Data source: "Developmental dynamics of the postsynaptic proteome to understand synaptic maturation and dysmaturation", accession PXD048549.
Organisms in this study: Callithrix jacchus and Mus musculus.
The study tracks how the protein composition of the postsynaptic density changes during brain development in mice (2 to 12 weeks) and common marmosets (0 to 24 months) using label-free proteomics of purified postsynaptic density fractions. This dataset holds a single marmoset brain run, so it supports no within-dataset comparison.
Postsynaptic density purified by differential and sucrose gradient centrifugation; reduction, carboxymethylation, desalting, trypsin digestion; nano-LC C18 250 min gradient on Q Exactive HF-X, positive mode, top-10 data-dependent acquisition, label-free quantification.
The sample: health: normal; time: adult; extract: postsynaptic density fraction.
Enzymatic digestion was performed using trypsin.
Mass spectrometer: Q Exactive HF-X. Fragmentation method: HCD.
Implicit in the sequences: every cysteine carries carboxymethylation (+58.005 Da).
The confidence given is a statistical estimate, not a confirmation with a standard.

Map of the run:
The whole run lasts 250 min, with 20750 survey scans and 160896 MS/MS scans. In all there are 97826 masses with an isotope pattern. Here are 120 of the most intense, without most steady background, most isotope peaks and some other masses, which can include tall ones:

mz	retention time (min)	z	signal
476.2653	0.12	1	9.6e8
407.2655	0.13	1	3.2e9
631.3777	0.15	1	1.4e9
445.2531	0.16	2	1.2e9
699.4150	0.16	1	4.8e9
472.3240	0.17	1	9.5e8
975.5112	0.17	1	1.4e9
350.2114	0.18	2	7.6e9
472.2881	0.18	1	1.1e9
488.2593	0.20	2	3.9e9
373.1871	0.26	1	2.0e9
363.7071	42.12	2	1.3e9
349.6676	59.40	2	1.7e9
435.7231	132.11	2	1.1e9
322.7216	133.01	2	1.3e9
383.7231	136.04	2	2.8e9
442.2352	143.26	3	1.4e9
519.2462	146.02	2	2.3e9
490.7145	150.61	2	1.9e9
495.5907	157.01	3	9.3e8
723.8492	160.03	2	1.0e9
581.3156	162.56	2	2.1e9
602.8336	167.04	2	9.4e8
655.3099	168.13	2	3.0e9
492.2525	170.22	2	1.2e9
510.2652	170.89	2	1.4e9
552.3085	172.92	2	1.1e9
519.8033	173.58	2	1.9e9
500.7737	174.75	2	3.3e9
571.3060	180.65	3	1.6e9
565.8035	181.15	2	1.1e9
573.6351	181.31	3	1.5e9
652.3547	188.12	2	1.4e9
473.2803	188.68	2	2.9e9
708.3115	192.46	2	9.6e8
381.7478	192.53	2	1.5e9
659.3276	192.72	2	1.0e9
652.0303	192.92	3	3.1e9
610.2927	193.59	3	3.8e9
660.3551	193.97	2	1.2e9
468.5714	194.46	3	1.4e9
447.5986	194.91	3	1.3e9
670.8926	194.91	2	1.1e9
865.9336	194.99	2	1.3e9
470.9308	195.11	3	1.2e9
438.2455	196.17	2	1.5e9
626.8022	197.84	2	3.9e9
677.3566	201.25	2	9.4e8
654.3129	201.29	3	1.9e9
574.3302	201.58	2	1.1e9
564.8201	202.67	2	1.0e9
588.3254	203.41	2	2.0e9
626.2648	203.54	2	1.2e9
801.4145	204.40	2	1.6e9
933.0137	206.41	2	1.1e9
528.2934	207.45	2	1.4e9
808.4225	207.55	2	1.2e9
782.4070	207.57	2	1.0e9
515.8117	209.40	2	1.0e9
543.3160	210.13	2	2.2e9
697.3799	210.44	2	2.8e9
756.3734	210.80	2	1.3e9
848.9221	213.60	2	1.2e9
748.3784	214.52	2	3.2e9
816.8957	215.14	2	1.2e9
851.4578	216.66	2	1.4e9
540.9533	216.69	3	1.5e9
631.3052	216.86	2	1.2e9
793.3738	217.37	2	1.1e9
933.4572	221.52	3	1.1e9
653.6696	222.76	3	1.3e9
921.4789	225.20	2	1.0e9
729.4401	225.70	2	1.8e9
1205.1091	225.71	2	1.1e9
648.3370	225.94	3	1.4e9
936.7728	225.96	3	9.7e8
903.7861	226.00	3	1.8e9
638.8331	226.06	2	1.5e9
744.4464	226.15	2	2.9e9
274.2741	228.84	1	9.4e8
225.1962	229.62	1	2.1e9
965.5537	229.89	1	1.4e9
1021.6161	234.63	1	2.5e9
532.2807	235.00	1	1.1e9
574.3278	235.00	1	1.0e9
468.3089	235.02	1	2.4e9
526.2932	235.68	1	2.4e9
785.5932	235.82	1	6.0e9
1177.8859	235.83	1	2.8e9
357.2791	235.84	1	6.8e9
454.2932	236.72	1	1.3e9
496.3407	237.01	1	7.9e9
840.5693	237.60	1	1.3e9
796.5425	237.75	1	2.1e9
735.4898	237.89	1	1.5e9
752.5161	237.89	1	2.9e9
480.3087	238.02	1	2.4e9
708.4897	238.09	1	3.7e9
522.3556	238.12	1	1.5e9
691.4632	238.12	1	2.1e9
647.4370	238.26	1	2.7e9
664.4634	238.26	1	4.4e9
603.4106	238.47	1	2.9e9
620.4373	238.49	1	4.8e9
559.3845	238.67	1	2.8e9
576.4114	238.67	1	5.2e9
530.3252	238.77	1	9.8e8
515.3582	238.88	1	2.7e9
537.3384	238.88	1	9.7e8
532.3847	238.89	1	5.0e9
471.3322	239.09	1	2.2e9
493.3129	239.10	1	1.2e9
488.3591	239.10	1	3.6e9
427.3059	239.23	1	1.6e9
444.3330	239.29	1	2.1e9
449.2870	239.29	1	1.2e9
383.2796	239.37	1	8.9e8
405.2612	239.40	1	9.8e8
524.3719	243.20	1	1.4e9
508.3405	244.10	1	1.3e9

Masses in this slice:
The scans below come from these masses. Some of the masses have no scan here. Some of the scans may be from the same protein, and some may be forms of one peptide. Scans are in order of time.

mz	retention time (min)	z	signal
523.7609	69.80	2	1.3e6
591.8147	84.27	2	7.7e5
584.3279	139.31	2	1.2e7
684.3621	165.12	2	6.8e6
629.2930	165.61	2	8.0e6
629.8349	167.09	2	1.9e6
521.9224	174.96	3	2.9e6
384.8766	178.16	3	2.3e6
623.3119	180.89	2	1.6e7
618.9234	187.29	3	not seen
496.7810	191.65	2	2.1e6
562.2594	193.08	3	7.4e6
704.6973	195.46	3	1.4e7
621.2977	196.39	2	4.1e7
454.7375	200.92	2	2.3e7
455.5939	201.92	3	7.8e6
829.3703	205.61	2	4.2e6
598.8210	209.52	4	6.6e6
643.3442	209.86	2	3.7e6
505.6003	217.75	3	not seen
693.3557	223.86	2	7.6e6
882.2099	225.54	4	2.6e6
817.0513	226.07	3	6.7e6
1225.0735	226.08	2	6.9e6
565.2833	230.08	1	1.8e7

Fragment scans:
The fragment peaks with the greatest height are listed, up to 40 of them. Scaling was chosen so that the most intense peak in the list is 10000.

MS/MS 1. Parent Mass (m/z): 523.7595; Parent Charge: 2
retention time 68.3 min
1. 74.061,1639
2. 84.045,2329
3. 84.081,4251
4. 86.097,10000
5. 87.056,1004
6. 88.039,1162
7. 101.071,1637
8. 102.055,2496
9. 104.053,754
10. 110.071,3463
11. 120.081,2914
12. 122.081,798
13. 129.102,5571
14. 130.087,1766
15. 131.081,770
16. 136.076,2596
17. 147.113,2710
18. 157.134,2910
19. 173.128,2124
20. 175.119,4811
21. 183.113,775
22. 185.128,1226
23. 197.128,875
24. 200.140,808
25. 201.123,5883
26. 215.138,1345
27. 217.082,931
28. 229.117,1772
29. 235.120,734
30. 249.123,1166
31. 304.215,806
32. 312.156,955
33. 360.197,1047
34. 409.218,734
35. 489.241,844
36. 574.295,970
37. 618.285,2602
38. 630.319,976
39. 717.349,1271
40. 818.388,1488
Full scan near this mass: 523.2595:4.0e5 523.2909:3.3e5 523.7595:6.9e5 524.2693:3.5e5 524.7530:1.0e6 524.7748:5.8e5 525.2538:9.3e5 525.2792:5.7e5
ID: DLTVEEGQR
Confidence: firm, 99%
Source protein: non-specific serine/threonine protein kinase (MINK1, U3F0M2) (or a close relative)
Labelled peaks:
- 175.119: y1
- 360.197: y3
- 489.241: y4
- 618.285: y5
- 717.349: y6
- 818.388: y7
- 229.117: b2
- 312.156: b3-H2O
- 88.039: a1
- 201.123: a2
- 74.061: immonium T
- 84.045: immonium E-H2O
- 86.097: immonium L/I
- 101.071: immonium Q
- 102.055: immonium E

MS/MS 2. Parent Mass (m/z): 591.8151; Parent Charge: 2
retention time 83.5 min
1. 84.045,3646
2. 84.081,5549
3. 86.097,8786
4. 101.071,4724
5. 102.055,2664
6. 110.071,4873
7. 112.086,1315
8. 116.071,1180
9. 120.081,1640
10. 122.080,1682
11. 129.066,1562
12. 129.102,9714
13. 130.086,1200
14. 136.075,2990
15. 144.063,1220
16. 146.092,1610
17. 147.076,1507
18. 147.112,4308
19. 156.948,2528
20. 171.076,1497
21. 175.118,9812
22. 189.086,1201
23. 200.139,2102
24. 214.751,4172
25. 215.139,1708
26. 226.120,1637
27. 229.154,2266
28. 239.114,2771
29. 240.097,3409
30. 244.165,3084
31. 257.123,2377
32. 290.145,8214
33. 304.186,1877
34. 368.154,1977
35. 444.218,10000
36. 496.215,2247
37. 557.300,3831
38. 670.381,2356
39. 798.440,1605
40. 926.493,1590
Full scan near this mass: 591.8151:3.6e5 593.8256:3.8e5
ID: QQQQILPGDR
Confidence: firm, 99%
Source protein: non-specific serine/threonine protein kinase (MINK1, U3F0M2)
Labelled peaks:
- 175.118: y1
- 290.145: y2
- 444.218: y4
- 557.300: y5
- 670.381: y6
- 798.440: y7
- 926.493: y8
- 257.123: b2
- 239.114: b2-H2O
- 240.097: b2-NH3
- 368.154: b3-NH3
- 496.215: b4-NH3
- 101.071: a1
- 84.045: immonium Q-NH3
- 86.097: immonium L/I
- 112.086: immonium R-NH3

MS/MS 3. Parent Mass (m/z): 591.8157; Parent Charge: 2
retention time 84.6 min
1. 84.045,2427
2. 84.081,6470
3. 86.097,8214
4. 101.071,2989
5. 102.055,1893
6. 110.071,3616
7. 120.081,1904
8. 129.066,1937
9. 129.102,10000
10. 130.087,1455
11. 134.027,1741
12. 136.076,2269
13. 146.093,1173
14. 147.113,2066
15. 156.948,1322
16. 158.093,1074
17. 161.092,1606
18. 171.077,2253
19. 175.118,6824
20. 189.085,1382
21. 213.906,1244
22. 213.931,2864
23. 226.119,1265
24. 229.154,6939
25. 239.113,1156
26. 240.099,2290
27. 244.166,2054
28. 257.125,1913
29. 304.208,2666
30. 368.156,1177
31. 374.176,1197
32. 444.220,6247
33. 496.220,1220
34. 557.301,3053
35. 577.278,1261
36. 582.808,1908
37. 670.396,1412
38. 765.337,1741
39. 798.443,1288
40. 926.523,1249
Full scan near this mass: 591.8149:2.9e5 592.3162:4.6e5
The same precursor as scan 2. The peaks in common include that scan's b2, y1, y4, y5, y6 and y7.
ID: QQQQILPGDR
Confidence: firm, 99%
Source protein: non-specific serine/threonine protein kinase (MINK1, U3F0M2)
Labelled peaks:
- 175.118: y1
- 444.220: y4
- 557.301: y5
- 670.396: y6
- 798.443: y7
- 926.523: y8
- 257.125: b2
- 158.093: y1-NH3
- 239.113: b2-H2O
- 240.099: b2-NH3
- 368.156: b3-NH3
- 496.220: b4-NH3
- 101.071: a1
- 582.808: parent-H2O²⁺
- 84.045: immonium Q-NH3
- 86.097: immonium L/I

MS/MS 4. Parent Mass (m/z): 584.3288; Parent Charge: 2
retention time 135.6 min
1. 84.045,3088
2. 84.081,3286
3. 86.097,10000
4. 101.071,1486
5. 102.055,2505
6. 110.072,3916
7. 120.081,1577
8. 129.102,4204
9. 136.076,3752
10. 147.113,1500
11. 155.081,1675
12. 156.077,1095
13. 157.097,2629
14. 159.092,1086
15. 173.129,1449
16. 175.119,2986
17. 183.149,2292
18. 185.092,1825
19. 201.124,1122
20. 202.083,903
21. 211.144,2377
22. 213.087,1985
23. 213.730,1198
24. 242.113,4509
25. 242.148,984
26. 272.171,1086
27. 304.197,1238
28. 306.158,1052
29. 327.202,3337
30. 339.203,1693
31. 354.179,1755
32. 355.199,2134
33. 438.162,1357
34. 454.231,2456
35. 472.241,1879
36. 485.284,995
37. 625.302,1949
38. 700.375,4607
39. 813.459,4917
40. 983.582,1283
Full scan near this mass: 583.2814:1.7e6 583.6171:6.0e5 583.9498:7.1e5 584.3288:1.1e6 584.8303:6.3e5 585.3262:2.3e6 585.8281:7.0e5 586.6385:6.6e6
ID: SPGIISQAAAPR
Confidence: firm, 99%
Source protein: Dematin (EPB49, U3F359)
Labelled peaks:
- 175.119: y1
- 272.171: y2
- 485.284: y5
- 700.375: y7
- 813.459: y8
- 185.092: b2
- 242.113: b3
- 355.199: b4
- 157.097: a2
- 327.202: a4
- 84.045: immonium Q-NH3
- 86.097: immonium L/I
- 101.071: immonium Q

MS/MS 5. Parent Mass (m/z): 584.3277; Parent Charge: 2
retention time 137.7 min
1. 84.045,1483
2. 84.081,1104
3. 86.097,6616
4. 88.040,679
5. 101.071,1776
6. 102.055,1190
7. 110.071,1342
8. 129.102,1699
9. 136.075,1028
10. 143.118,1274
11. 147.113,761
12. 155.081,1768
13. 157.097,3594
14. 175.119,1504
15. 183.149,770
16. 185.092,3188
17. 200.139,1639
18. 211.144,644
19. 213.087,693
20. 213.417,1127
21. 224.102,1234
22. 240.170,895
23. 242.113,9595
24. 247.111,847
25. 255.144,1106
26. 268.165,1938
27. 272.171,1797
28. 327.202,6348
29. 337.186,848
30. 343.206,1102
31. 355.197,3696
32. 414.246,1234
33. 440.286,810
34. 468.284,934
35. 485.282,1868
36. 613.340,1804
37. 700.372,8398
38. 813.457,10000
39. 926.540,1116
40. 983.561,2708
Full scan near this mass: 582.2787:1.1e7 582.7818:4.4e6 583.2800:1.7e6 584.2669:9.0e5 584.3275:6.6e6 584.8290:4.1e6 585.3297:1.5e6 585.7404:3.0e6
The same precursor as scan 4, but 2 min later. Recurring here: scan 4's b2, b3, b4, y1, y2, y5, y7 and y8.
ID: SPGIISQAAAPR
Confidence: firm, 99%
Source protein: Dematin (EPB49, U3F359)
Labelled peaks:
- 175.119: y1
- 272.171: y2
- 343.206: y3
- 414.246: y4
- 485.282: y5
- 613.340: y6
- 700.372: y7
- 813.457: y8
- 926.540: y9
- 983.561: y10
- 185.092: b2
- 242.113: b3
- 355.197: b4
- 468.284: b5
- 255.144: y2-NH3
- 224.102: b3-H2O
- 337.186: b4-H2O
- 157.097: a2
- 327.202: a4
- 440.286: a5
- 155.081: int. PG
- 268.165: int. PGI
- 84.045: immonium Q-NH3
- 86.097: immonium L/I
- 101.071: immonium Q

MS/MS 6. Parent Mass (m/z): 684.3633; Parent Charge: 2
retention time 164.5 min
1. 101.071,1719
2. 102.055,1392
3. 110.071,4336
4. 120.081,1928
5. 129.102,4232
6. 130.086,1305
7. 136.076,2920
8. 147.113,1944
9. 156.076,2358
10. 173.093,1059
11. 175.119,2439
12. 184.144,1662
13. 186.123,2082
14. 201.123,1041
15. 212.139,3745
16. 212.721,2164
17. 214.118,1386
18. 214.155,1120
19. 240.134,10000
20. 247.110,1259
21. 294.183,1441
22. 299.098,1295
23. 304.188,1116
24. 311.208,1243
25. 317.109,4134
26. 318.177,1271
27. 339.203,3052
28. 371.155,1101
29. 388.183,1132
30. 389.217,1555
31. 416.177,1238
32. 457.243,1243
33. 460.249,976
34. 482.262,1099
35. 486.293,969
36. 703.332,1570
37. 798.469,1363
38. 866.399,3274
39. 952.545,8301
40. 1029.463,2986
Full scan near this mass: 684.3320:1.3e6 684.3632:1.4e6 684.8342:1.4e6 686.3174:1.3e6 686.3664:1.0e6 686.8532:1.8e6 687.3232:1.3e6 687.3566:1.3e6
ID: DSNVPGPPSSIVAK
Confidence: good, 90%
Source protein: Dematin (EPB49, U3F359)
Labelled peaks:
- 147.113: y1
- 798.469: y8
- 952.545: y10
- 317.109: b3
- 416.177: b4
- 129.102: y1-H2O
- 130.086: y1-NH3
- 201.123: y2-NH3
- 299.098: b3-H2O
- 388.183: a4
- 482.262: int. PPSSI

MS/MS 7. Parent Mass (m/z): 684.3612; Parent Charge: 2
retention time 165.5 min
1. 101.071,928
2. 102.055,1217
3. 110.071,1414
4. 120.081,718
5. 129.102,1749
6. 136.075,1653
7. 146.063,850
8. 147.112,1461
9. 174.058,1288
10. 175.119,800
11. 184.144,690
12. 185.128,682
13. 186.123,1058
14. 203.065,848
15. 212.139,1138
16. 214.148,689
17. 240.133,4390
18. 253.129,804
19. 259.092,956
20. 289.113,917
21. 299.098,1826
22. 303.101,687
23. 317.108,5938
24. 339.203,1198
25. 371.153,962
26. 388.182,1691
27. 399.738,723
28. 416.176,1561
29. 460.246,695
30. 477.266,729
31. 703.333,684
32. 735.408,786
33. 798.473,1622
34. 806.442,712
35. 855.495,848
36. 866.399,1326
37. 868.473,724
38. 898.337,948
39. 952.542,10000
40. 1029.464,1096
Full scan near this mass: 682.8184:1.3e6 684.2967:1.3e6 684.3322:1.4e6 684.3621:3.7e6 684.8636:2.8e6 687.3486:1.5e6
Same precursor as scan 6. Recurring here: that scan's b3, b4, y1, y8 and y10.
ID: DSNVPGPPSSIVAK
Confidence: good, 90%
Source protein: Dematin (EPB49, U3F359)
Labelled peaks:
- 147.112: y1
- 798.473: y8
- 399.738: y8²⁺
- 855.495: y9
- 952.542: y10
- 203.065: b2
- 317.108: b3
- 416.176: b4
- 129.102: y1-H2O
- 299.098: b3-H2O
- 289.113: a3
- 388.182: a4

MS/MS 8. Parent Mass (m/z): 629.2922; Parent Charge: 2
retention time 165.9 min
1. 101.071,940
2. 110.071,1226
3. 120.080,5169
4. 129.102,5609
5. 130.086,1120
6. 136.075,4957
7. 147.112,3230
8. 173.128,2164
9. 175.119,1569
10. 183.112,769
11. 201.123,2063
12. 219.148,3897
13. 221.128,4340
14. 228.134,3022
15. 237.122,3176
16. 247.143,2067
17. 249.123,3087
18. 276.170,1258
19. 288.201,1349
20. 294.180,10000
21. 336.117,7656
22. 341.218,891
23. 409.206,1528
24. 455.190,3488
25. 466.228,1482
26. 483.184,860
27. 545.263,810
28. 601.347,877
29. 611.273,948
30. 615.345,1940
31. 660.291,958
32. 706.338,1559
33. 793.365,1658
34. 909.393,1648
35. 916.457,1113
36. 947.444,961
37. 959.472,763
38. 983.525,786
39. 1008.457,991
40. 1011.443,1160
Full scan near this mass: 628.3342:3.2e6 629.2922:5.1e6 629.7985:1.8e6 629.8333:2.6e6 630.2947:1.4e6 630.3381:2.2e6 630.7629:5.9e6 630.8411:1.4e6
ID: VFAM(ox)SPEEFGK
Confidence: good, 90%
Source protein: Dematin (EPB49, U3F359)
Labelled peaks:
- 147.112: y1
- 706.338: y6
- 793.365: y7
- 1011.443: y9
- 247.143: b2
- 129.102: y1-H2O
- 130.086: y1-NH3
- 947.444: y9-CH4SO
- 219.148: a2
- 120.080: immonium F

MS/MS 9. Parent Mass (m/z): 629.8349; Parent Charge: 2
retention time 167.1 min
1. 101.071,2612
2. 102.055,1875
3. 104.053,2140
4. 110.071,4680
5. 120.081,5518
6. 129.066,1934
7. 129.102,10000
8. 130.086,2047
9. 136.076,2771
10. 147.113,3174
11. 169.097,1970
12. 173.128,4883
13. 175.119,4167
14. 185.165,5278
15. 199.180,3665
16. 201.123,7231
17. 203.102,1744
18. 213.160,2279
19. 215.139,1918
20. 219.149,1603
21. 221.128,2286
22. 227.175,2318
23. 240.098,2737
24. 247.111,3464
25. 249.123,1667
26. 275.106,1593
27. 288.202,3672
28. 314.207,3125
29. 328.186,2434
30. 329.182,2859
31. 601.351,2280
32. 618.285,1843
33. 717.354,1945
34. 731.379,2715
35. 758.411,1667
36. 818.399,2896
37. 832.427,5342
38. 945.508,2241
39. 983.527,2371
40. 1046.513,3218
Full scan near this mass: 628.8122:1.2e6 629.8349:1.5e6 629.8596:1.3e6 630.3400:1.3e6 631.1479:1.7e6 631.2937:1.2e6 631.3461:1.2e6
Against scan 1, this peptide measures about 212.15 Da heavier. Recurring here: that scan's y1, y5, y6 and y7.
ID: LVDLTVEEGQR
Confidence: firm, 99%
Source protein: non-specific serine/threonine protein kinase (MINK1, U3F0M2) (or a close relative)
Labelled peaks:
- 175.119: y1
- 618.285: y5
- 717.354: y6
- 818.399: y7
- 1046.513: y9
- 213.160: b2
- 328.186: b3
- 185.165: a2
- 101.071: immonium Q
- 102.055: immonium E

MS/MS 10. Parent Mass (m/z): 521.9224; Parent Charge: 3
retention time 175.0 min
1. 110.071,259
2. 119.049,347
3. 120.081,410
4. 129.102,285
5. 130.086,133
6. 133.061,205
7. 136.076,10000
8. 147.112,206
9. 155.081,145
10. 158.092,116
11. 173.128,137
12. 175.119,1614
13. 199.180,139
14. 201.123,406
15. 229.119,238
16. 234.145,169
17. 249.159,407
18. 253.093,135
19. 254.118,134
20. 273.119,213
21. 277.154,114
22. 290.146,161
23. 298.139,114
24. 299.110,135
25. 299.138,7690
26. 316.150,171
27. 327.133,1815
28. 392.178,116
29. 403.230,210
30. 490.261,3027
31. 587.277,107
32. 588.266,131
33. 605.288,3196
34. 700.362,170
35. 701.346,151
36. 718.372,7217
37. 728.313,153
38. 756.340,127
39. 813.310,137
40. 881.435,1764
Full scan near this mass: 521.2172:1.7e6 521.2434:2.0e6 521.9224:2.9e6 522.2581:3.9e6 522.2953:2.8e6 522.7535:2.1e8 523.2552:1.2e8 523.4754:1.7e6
ID: TSHLQLQPMYMSK
Confidence: tentative, 55%
Lower-ranked matches: none of these [tentative, 45%]
Source protein: Sodium/potassium-transporting ATPase subunit beta-1-interacting protein 2 (Nkain2, Q4PNJ2, Mus musculus), if the peptide is right
Labelled peaks:
- 147.112: y1
- 234.145: y2
- 756.340: y6
- 129.102: y1-H2O
- 130.086: y1-NH3
- 110.071: immonium H
- 136.076: immonium Y

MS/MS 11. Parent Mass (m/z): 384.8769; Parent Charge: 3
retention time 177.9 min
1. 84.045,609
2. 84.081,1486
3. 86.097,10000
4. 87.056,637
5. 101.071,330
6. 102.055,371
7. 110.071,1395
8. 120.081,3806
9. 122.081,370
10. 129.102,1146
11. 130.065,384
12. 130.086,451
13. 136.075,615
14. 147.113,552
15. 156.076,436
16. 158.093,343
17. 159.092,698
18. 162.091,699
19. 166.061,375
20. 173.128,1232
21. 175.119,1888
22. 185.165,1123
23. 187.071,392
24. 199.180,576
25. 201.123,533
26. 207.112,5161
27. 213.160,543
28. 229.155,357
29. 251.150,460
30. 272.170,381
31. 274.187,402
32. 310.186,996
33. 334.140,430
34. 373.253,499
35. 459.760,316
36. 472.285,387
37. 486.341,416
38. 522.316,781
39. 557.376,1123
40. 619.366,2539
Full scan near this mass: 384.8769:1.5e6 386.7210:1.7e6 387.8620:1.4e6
ID: SFADLPHRPL
Confidence: tentative, 45%
Lower-ranked matches: none of these [tentative, 55%]
Source protein: non-specific serine/threonine protein kinase (MINK1, U3F0M2), if the peptide is right
Labelled peaks:
- 229.155: y2
- 522.316: y4
- 619.366: y5
- 310.186: y5²⁺
- 459.760: y8²⁺
- 207.112: a2
- 187.071: int. AD
- 334.140: int. FAD
- 86.097: immonium L/I
- 110.071: immonium H
- 120.081: immonium F

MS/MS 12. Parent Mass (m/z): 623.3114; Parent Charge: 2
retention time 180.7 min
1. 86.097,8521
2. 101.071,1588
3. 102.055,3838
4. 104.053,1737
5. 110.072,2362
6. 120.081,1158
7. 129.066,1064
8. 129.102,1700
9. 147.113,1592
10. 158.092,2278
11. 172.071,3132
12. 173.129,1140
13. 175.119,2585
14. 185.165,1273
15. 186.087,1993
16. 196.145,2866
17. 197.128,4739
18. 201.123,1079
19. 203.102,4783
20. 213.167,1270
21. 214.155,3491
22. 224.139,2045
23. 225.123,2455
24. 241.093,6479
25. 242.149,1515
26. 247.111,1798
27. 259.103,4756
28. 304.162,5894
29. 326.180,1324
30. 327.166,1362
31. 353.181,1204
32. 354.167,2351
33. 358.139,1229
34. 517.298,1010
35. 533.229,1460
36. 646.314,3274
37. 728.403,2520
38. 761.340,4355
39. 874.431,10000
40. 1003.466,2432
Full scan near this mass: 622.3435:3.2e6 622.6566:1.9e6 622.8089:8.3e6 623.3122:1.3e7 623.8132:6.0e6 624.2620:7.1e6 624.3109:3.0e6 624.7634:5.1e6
ID: GNSLPCVLEQK
Confidence: good, 90%
Source protein: Dematin (EPB49, U3F359)
Labelled peaks:
- 147.113: y1
- 517.298: y4
- 874.431: y7
- 172.071: b2
- 259.103: b3
- 129.102: y1-H2O
- 241.093: b3-H2O
- 358.139: int. PCV
- 86.097: immonium L/I
- 101.071: immonium Q
- 102.055: immonium E
Probably co-isolated: QLELDLNDER (2+, m/z 622.81): y1 175.119, b2 242.149, y2 304.162, y4 533.229, y5 646.314, y6 761.340, y8 1003.466

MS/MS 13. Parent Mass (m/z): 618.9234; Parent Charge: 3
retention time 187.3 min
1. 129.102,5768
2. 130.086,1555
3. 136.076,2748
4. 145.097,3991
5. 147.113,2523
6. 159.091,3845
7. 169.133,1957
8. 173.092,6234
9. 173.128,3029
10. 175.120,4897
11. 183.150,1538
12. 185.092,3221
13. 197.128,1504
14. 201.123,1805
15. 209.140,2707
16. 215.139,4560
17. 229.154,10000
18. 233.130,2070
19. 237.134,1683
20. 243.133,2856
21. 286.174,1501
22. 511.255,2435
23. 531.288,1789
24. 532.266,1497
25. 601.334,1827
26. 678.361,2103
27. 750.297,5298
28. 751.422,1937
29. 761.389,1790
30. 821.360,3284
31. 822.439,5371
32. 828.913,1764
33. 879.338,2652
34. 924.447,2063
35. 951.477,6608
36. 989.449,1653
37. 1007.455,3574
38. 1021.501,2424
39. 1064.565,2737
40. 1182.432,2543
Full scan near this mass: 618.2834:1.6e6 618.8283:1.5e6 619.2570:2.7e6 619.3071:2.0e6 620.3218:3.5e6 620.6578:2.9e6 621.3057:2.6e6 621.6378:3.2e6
ID: QGWTTVGDMEGCGHYR
Confidence: good, 90%
Source protein: non-specific serine/threonine protein kinase (MINK1, U3F0M2)
Labelled peaks:
- 175.120: y1
- 532.266: y4
- 750.297: y6
- 879.338: y7
- 1182.432: y10
- 136.076: immonium Y
- 159.091: immonium W

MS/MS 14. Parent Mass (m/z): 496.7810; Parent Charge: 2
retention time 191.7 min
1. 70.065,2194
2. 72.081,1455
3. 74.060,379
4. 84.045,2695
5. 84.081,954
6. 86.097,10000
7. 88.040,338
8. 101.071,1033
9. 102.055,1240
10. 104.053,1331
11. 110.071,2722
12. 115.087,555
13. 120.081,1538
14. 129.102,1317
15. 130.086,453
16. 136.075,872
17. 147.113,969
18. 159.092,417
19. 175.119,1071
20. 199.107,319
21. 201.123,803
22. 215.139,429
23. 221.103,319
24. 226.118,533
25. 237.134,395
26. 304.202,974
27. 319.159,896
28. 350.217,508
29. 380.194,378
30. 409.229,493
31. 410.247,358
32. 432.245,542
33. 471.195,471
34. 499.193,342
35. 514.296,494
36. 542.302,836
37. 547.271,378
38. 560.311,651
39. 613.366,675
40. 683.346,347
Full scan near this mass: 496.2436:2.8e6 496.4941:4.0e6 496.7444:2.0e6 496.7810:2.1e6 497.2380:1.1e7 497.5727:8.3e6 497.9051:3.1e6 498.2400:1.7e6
ID: LEHVELPR
Confidence: speculative, 25%
Lower-ranked matches: PAGGPKPPSGK [speculative, 10%]; none of these [fair, 65%]
The evidence is split between these peptides.
Source protein: Dematin (EPB49, U3F359), if the peptide is right
Labelled peaks (first sequence):
- 175.119: y1
- 514.296: y4
- 613.366: y5
- 380.194: b3
- 215.139: a2
- 237.134: int. HV
- 70.065: immonium P
- 72.081: immonium V
- 84.045: immonium E-H2O
- 86.097: immonium L/I
- 102.055: immonium E
- 110.071: immonium H

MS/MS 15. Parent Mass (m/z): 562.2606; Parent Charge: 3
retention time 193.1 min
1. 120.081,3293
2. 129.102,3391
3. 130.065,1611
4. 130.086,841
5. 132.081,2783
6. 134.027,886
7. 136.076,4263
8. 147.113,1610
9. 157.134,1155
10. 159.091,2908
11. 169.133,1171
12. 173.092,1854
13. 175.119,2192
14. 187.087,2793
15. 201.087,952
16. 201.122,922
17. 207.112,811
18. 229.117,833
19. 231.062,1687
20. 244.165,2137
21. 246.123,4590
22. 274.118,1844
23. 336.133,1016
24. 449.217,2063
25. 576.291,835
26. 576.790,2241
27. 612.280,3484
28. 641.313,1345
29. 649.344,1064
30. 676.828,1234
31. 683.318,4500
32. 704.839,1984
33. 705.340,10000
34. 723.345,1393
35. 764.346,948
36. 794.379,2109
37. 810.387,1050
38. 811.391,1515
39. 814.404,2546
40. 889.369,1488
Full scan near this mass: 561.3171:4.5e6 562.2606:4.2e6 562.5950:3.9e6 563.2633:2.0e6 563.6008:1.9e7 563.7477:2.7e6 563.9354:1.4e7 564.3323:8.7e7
ID: GNALKEDCIAYICR
Confidence: good, 90%
Source protein: non-specific serine/threonine protein kinase (MINK1, U3F0M2)
Labelled peaks:
- 175.119: y1
- 336.133: y2
- 449.217: y3
- 612.280: y4
- 683.318: y5
- 889.369: b8
- 136.076: immonium Y

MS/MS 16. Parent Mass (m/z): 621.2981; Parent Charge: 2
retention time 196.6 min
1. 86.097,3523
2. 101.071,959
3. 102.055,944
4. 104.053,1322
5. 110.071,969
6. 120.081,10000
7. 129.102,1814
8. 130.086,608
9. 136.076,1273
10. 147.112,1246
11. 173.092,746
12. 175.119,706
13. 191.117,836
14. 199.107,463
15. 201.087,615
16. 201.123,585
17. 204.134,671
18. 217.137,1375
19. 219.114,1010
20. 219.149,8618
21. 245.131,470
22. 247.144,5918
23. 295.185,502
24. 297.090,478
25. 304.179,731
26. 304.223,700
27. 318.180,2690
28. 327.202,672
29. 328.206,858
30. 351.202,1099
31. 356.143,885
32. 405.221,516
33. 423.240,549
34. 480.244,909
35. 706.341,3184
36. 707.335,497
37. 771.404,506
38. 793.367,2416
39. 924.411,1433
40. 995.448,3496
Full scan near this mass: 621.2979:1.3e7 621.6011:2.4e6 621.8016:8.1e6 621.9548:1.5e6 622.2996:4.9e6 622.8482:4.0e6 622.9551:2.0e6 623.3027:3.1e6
Compared with scan 8, the neutral mass is about 15.99 Da lighter. Shared peaks include scan 8's b2, y1, y6 and y7. Shifted by that mass: scan 8's y9 to 995.448.
ID: VFAMSPEEFGK
Confidence: firm, 99%
Source protein: Dematin (EPB49, U3F359)
Labelled peaks:
- 147.112: y1
- 204.134: y2
- 351.202: y3
- 480.244: y4
- 706.341: y6
- 793.367: y7
- 924.411: y8
- 995.448: y9
- 247.144: b2
- 318.180: b3
- 129.102: y1-H2O
- 130.086: y1-NH3
- 219.149: a2
- 191.117: int. FA-CO
- 219.114: int. FA
- 356.143: int. PEE
- 102.055: immonium E
- 104.053: immonium M
- 120.081: immonium F

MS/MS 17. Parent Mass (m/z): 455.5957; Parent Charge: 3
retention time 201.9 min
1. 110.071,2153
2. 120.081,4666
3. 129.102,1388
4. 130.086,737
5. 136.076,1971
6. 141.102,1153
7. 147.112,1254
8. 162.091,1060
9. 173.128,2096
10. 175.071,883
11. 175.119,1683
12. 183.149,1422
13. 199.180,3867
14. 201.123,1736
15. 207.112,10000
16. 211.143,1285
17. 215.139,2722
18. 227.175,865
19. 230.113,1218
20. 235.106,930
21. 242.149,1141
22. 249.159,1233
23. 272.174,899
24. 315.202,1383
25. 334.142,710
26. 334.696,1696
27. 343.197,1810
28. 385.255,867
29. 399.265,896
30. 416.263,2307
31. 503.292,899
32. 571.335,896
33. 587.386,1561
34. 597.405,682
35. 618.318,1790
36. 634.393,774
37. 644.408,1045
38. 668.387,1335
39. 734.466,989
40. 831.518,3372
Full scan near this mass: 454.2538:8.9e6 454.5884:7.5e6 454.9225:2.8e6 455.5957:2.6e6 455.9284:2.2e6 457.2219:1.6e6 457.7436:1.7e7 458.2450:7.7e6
ID: SFADLPHRPLLV
Confidence: fair, 75%
Lower-ranked matches: none of these [speculative, 25%]
Source protein: non-specific serine/threonine protein kinase (MINK1, U3F0M2), if the peptide is right
Labelled peaks:
- 597.405: y5
- 734.466: y6
- 831.518: y7
- 416.263: y7²⁺
- 235.106: b2
- 207.112: a2
- 334.142: int. FAD
- 110.071: immonium H
- 120.081: immonium F

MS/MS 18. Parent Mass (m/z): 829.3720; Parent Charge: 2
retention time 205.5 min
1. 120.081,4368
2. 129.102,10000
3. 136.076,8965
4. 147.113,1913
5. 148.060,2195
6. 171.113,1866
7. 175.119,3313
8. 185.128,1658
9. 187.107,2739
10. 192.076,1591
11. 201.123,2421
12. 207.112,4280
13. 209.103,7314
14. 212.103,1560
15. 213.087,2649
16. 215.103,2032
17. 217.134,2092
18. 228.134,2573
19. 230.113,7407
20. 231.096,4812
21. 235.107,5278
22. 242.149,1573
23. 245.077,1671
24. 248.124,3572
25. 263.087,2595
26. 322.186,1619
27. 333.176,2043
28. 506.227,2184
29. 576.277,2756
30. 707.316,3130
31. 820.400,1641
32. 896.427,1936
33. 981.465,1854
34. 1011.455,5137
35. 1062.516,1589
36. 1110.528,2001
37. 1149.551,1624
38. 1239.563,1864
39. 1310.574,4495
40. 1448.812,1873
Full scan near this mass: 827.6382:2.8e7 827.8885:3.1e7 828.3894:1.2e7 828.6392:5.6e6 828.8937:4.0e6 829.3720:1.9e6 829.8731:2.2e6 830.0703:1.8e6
ID: AYICSNQIMGWGEK
Confidence: firm, 99%
Source protein: non-specific serine/threonine protein kinase (MINK1, U3F0M2)
Labelled peaks:
- 147.113: y1
- 333.176: y3
- 576.277: y5
- 707.316: y6
- 820.400: y7
- 1062.516: y9
- 1149.551: y10
- 235.107: b2
- 129.102: y1-H2O
- 207.112: a2
- 136.076: immonium Y

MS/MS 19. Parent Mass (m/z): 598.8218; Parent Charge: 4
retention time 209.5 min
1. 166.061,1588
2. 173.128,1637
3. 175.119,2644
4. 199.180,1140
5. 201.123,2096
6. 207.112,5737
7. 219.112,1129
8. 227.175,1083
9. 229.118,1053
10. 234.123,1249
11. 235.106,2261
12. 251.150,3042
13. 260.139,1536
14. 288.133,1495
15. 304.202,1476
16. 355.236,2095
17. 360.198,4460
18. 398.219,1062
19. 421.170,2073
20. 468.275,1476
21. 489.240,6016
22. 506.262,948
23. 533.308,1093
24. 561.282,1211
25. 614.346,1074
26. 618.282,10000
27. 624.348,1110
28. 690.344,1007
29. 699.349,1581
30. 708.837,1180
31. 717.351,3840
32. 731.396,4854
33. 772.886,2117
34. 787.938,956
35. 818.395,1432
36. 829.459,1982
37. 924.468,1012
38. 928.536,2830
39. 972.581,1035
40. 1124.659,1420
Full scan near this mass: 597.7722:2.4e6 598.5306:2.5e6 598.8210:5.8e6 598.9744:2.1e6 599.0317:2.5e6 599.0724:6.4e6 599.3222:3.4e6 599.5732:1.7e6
Relative to scan 9, this peptide measures about 1133.60 Da heavier. Recurring here: scan 9's y1, y5, y6 and y7.
ID: SFADLPHRPLLVDLTVEEGQR
Confidence: firm, 99%
Source protein: non-specific serine/threonine protein kinase (MINK1, U3F0M2)
Labelled peaks:
- 175.119: y1
- 360.198: y3
- 489.240: y4
- 618.282: y5
- 717.351: y6
- 818.395: y7
- 235.106: b2
- 421.170: b4
- 924.468: b8
- 624.348: b11²⁺
- 731.396: b13²⁺
- 787.938: b14²⁺
- 288.133: b3-H2O
- 829.459: b15-H2O²⁺
- 207.112: a2
- 173.128: int. TV-CO
- 199.180: int. LL-CO
- 201.123: int. TV
- 219.112: int. FA
- 227.175: int. LL
- 229.118: int. DL

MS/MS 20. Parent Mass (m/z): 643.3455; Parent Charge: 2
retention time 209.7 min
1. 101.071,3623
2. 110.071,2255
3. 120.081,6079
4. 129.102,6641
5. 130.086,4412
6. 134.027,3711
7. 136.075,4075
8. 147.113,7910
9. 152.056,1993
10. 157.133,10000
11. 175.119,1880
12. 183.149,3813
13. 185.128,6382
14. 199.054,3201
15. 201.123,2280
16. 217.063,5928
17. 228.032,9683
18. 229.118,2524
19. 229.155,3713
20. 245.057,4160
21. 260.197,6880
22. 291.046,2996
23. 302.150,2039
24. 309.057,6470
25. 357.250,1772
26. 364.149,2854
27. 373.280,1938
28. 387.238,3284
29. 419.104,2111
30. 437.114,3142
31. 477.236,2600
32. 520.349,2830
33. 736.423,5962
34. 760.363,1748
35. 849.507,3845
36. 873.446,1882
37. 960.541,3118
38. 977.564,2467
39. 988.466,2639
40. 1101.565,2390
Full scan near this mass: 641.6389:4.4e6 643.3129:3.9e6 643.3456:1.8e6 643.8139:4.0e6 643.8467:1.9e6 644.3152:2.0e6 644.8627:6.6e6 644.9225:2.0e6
ID: ALIDYFKNSSK
Confidence: fair, 70%
Lower-ranked matches: AILDIERPDLM [speculative, 5%]; none of these [speculative, 25%]
The evidence is split between these peptides.
Labelled peaks (first sequence):
- 147.113: y1
- 873.446: y7
- 988.466: y8
- 1101.565: y9
- 185.128: b2
- 129.102: y1-H2O
- 130.086: y1-NH3
- 157.133: a2
- 120.081: immonium F
- 136.075: immonium Y

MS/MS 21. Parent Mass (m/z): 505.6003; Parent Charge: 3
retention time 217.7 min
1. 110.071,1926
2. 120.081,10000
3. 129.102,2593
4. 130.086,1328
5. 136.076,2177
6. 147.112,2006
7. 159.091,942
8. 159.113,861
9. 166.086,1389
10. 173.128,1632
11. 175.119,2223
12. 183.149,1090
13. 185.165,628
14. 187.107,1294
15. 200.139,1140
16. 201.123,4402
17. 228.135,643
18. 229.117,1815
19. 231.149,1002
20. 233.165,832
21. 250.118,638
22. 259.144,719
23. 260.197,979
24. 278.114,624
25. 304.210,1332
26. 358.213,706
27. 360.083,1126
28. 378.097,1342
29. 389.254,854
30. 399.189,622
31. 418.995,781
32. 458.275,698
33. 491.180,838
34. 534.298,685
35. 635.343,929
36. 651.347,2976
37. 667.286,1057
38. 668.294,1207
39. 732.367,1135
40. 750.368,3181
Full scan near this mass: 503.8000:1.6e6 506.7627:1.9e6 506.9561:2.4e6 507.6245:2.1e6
ID: KFIDFIDTCLIK via the M+1 peak
Confidence: good, 90%
Source protein: non-specific serine/threonine protein kinase (MINK1, U3F0M2)
Labelled peaks:
- 147.112: y1
- 260.197: y2
- 534.298: y4
- 635.343: y5
- 750.368: y6
- 389.254: b3
- 651.347: b5
- 129.102: y1-H2O
- 130.086: y1-NH3
- 732.367: y6-H2O
- 259.144: b2-NH3
- 360.083: int. DTC-H2O
- 378.097: int. DTC
- 491.180: int. IDTC
- 120.081: immonium F

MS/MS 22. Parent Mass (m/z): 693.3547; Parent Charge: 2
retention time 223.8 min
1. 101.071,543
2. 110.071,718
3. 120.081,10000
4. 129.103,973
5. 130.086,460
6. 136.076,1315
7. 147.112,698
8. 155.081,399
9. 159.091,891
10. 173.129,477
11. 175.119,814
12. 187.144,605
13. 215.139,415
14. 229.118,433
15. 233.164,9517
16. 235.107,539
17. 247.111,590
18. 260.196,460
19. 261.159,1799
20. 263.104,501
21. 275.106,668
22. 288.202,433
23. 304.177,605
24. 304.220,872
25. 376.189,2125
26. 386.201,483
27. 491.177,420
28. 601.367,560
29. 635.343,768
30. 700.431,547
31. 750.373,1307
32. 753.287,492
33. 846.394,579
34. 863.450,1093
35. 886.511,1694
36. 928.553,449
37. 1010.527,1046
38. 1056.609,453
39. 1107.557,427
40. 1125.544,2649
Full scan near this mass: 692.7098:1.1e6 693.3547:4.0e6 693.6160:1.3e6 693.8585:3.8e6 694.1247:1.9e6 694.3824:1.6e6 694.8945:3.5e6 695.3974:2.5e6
ID: FIDFIDTCLIK
Confidence: firm, 99%
Source protein: non-specific serine/threonine protein kinase (MINK1, U3F0M2)
Labelled peaks:
- 147.112: y1
- 260.196: y2
- 635.343: y5
- 750.373: y6
- 863.450: y7
- 1010.527: y8
- 1125.544: y9
- 261.159: b2
- 376.189: b3
- 129.103: y1-H2O
- 130.086: y1-NH3
- 233.164: a2
- 229.118: int. ID
- 235.107: int. DF-CO
- 247.111: int. CL-CO
- 263.104: int. DF
- 275.106: int. CL
- 491.177: int. IDTC
- 120.081: immonium F
Probably co-isolated: LTNGIWVLAELR (2+, m/z 692.90): y1 175.119, b2 215.139, y2 288.202, b4 386.201, y5 601.367, y6 700.431, y7 886.511

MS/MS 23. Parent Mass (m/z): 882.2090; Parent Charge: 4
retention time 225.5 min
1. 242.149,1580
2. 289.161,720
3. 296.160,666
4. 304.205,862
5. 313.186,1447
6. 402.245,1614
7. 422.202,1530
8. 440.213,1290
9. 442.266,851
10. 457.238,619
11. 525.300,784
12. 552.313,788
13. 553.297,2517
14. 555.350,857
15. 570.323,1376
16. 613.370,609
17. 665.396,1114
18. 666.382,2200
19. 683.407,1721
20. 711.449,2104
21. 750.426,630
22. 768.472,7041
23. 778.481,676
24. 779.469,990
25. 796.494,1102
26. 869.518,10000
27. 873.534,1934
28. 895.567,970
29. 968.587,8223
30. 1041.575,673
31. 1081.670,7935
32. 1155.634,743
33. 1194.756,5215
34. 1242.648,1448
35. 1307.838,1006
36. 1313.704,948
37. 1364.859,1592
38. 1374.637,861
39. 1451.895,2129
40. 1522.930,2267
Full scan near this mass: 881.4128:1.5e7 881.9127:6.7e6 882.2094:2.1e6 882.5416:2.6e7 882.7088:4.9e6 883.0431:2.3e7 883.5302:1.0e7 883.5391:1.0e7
ID: AILDIERPDLM(ox)IYEPHFTYSLLEHVELPR
Confidence: tentative, 60%
Lower-ranked matches: none of these [tentative, 40%]
Source protein: Dematin (EPB49, U3F359), if the peptide is right
Labelled peaks:
- 613.370: y5
- 750.426: y6

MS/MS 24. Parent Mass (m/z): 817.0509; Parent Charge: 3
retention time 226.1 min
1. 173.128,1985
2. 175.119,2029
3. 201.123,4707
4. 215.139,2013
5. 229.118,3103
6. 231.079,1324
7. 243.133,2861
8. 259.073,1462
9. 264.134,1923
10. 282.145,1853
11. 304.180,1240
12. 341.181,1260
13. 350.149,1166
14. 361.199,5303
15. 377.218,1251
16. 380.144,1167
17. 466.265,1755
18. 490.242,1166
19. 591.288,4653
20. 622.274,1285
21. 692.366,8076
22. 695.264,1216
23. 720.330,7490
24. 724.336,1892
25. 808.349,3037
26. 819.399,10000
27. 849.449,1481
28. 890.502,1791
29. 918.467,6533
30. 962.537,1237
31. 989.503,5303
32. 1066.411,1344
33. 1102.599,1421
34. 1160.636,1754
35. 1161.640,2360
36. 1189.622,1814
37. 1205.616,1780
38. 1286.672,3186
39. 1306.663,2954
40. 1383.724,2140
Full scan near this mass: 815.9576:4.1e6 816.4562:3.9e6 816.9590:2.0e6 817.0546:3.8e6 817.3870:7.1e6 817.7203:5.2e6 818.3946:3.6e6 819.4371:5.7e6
ID: IETDYWPCPPSLAVVETEWR
Confidence: firm, 99%
Source protein: Dematin (EPB49, U3F359)
Labelled peaks:
- 175.119: y1
- 361.199: y2
- 490.242: y3
- 591.288: y4
- 720.330: y5
- 819.399: y6
- 918.467: y7
- 989.503: y8
- 1189.622: y10
- 1286.672: y11
- 1383.724: y12
- 692.366: y12²⁺
- 243.133: b2
- 622.274: b5
- 808.349: b6
- 1066.411: b8
- 215.139: a2
- 173.128: int. SL-CO
- 201.123: int. SL
- 229.118: int. VE
- 231.079: int. PC-CO
- 259.073: int. PC
- 264.134: int. PPS-H2O
- 282.145: int. PPS
- 350.149: int. YW
- 380.144: int. TDY
- 466.265: int. PPSLA

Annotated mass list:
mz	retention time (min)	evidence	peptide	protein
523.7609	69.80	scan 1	DLTVEEGQR	MINK1 (or a close relative)
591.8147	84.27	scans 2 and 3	QQQQILPGDR	MINK1
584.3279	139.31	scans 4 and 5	SPGIISQAAAPR	EPB49
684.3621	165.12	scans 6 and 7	DSNVPGPPSSIVAK	EPB49
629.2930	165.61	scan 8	VFAM(ox)SPEEFGK	EPB49
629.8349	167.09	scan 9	LVDLTVEEGQR	MINK1 (or a close relative)
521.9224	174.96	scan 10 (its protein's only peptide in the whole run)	TSHLQLQPMYMSK (uncertain)	Nkain2, if the peptide is right (rests on one peptide)
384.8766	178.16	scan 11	SFADLPHRPL (only a guess)	MINK1, if the peptide is right
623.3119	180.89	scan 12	GNSLPCVLEQK	EPB49
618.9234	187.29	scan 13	QGWTTVGDMEGCGHYR	MINK1
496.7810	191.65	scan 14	LEHVELPR (only a guess)	EPB49, if the peptide is right
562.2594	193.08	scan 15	GNALKEDCIAYICR	MINK1
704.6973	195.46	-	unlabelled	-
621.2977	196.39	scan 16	VFAMSPEEFGK	EPB49
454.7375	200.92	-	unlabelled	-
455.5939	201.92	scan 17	SFADLPHRPLLV (uncertain)	MINK1, if the peptide is right
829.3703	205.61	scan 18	AYICSNQIMGWGEK	MINK1
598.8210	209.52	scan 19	SFADLPHRPLLVDLTVEEGQR	MINK1
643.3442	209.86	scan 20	ALIDYFKNSSK (uncertain)	-
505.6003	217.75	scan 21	KFIDFIDTCLIK via the M+1 peak	MINK1
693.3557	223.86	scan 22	FIDFIDTCLIK	MINK1
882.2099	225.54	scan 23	AILDIERPDLM(ox)IYEPHFTYSLLEHVELPR (uncertain)	EPB49, if the peptide is right
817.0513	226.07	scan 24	IETDYWPCPPSLAVVETEWR	EPB49
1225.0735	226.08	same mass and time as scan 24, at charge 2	IETDYWPCPPSLAVVETEWR	EPB49
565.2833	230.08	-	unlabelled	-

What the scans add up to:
- Scans 1, 2, 3, 9, 13, 15, 18, 19, 21 and 22: 9 peptides of non-specific serine/threonine protein kinase (MINK1, U3F0M2). These scans cover residues 122-135, 261-272, 489-498, 1073-1088, 1124-1144 and 1227-1240 of its 1300 residues. 2 of the peptides could also come from a close relative. Scans 11 and 17 may belong here too.
- Scans 4, 5, 6, 7, 8, 12, 16 and 24: 5 peptides of Dematin (EPB49, U3F359). These scans cover residues 20-33, 105-116, 187-206, 331-341 and 379-389 of its 405 residues. Scans 14 and 23 may belong here too.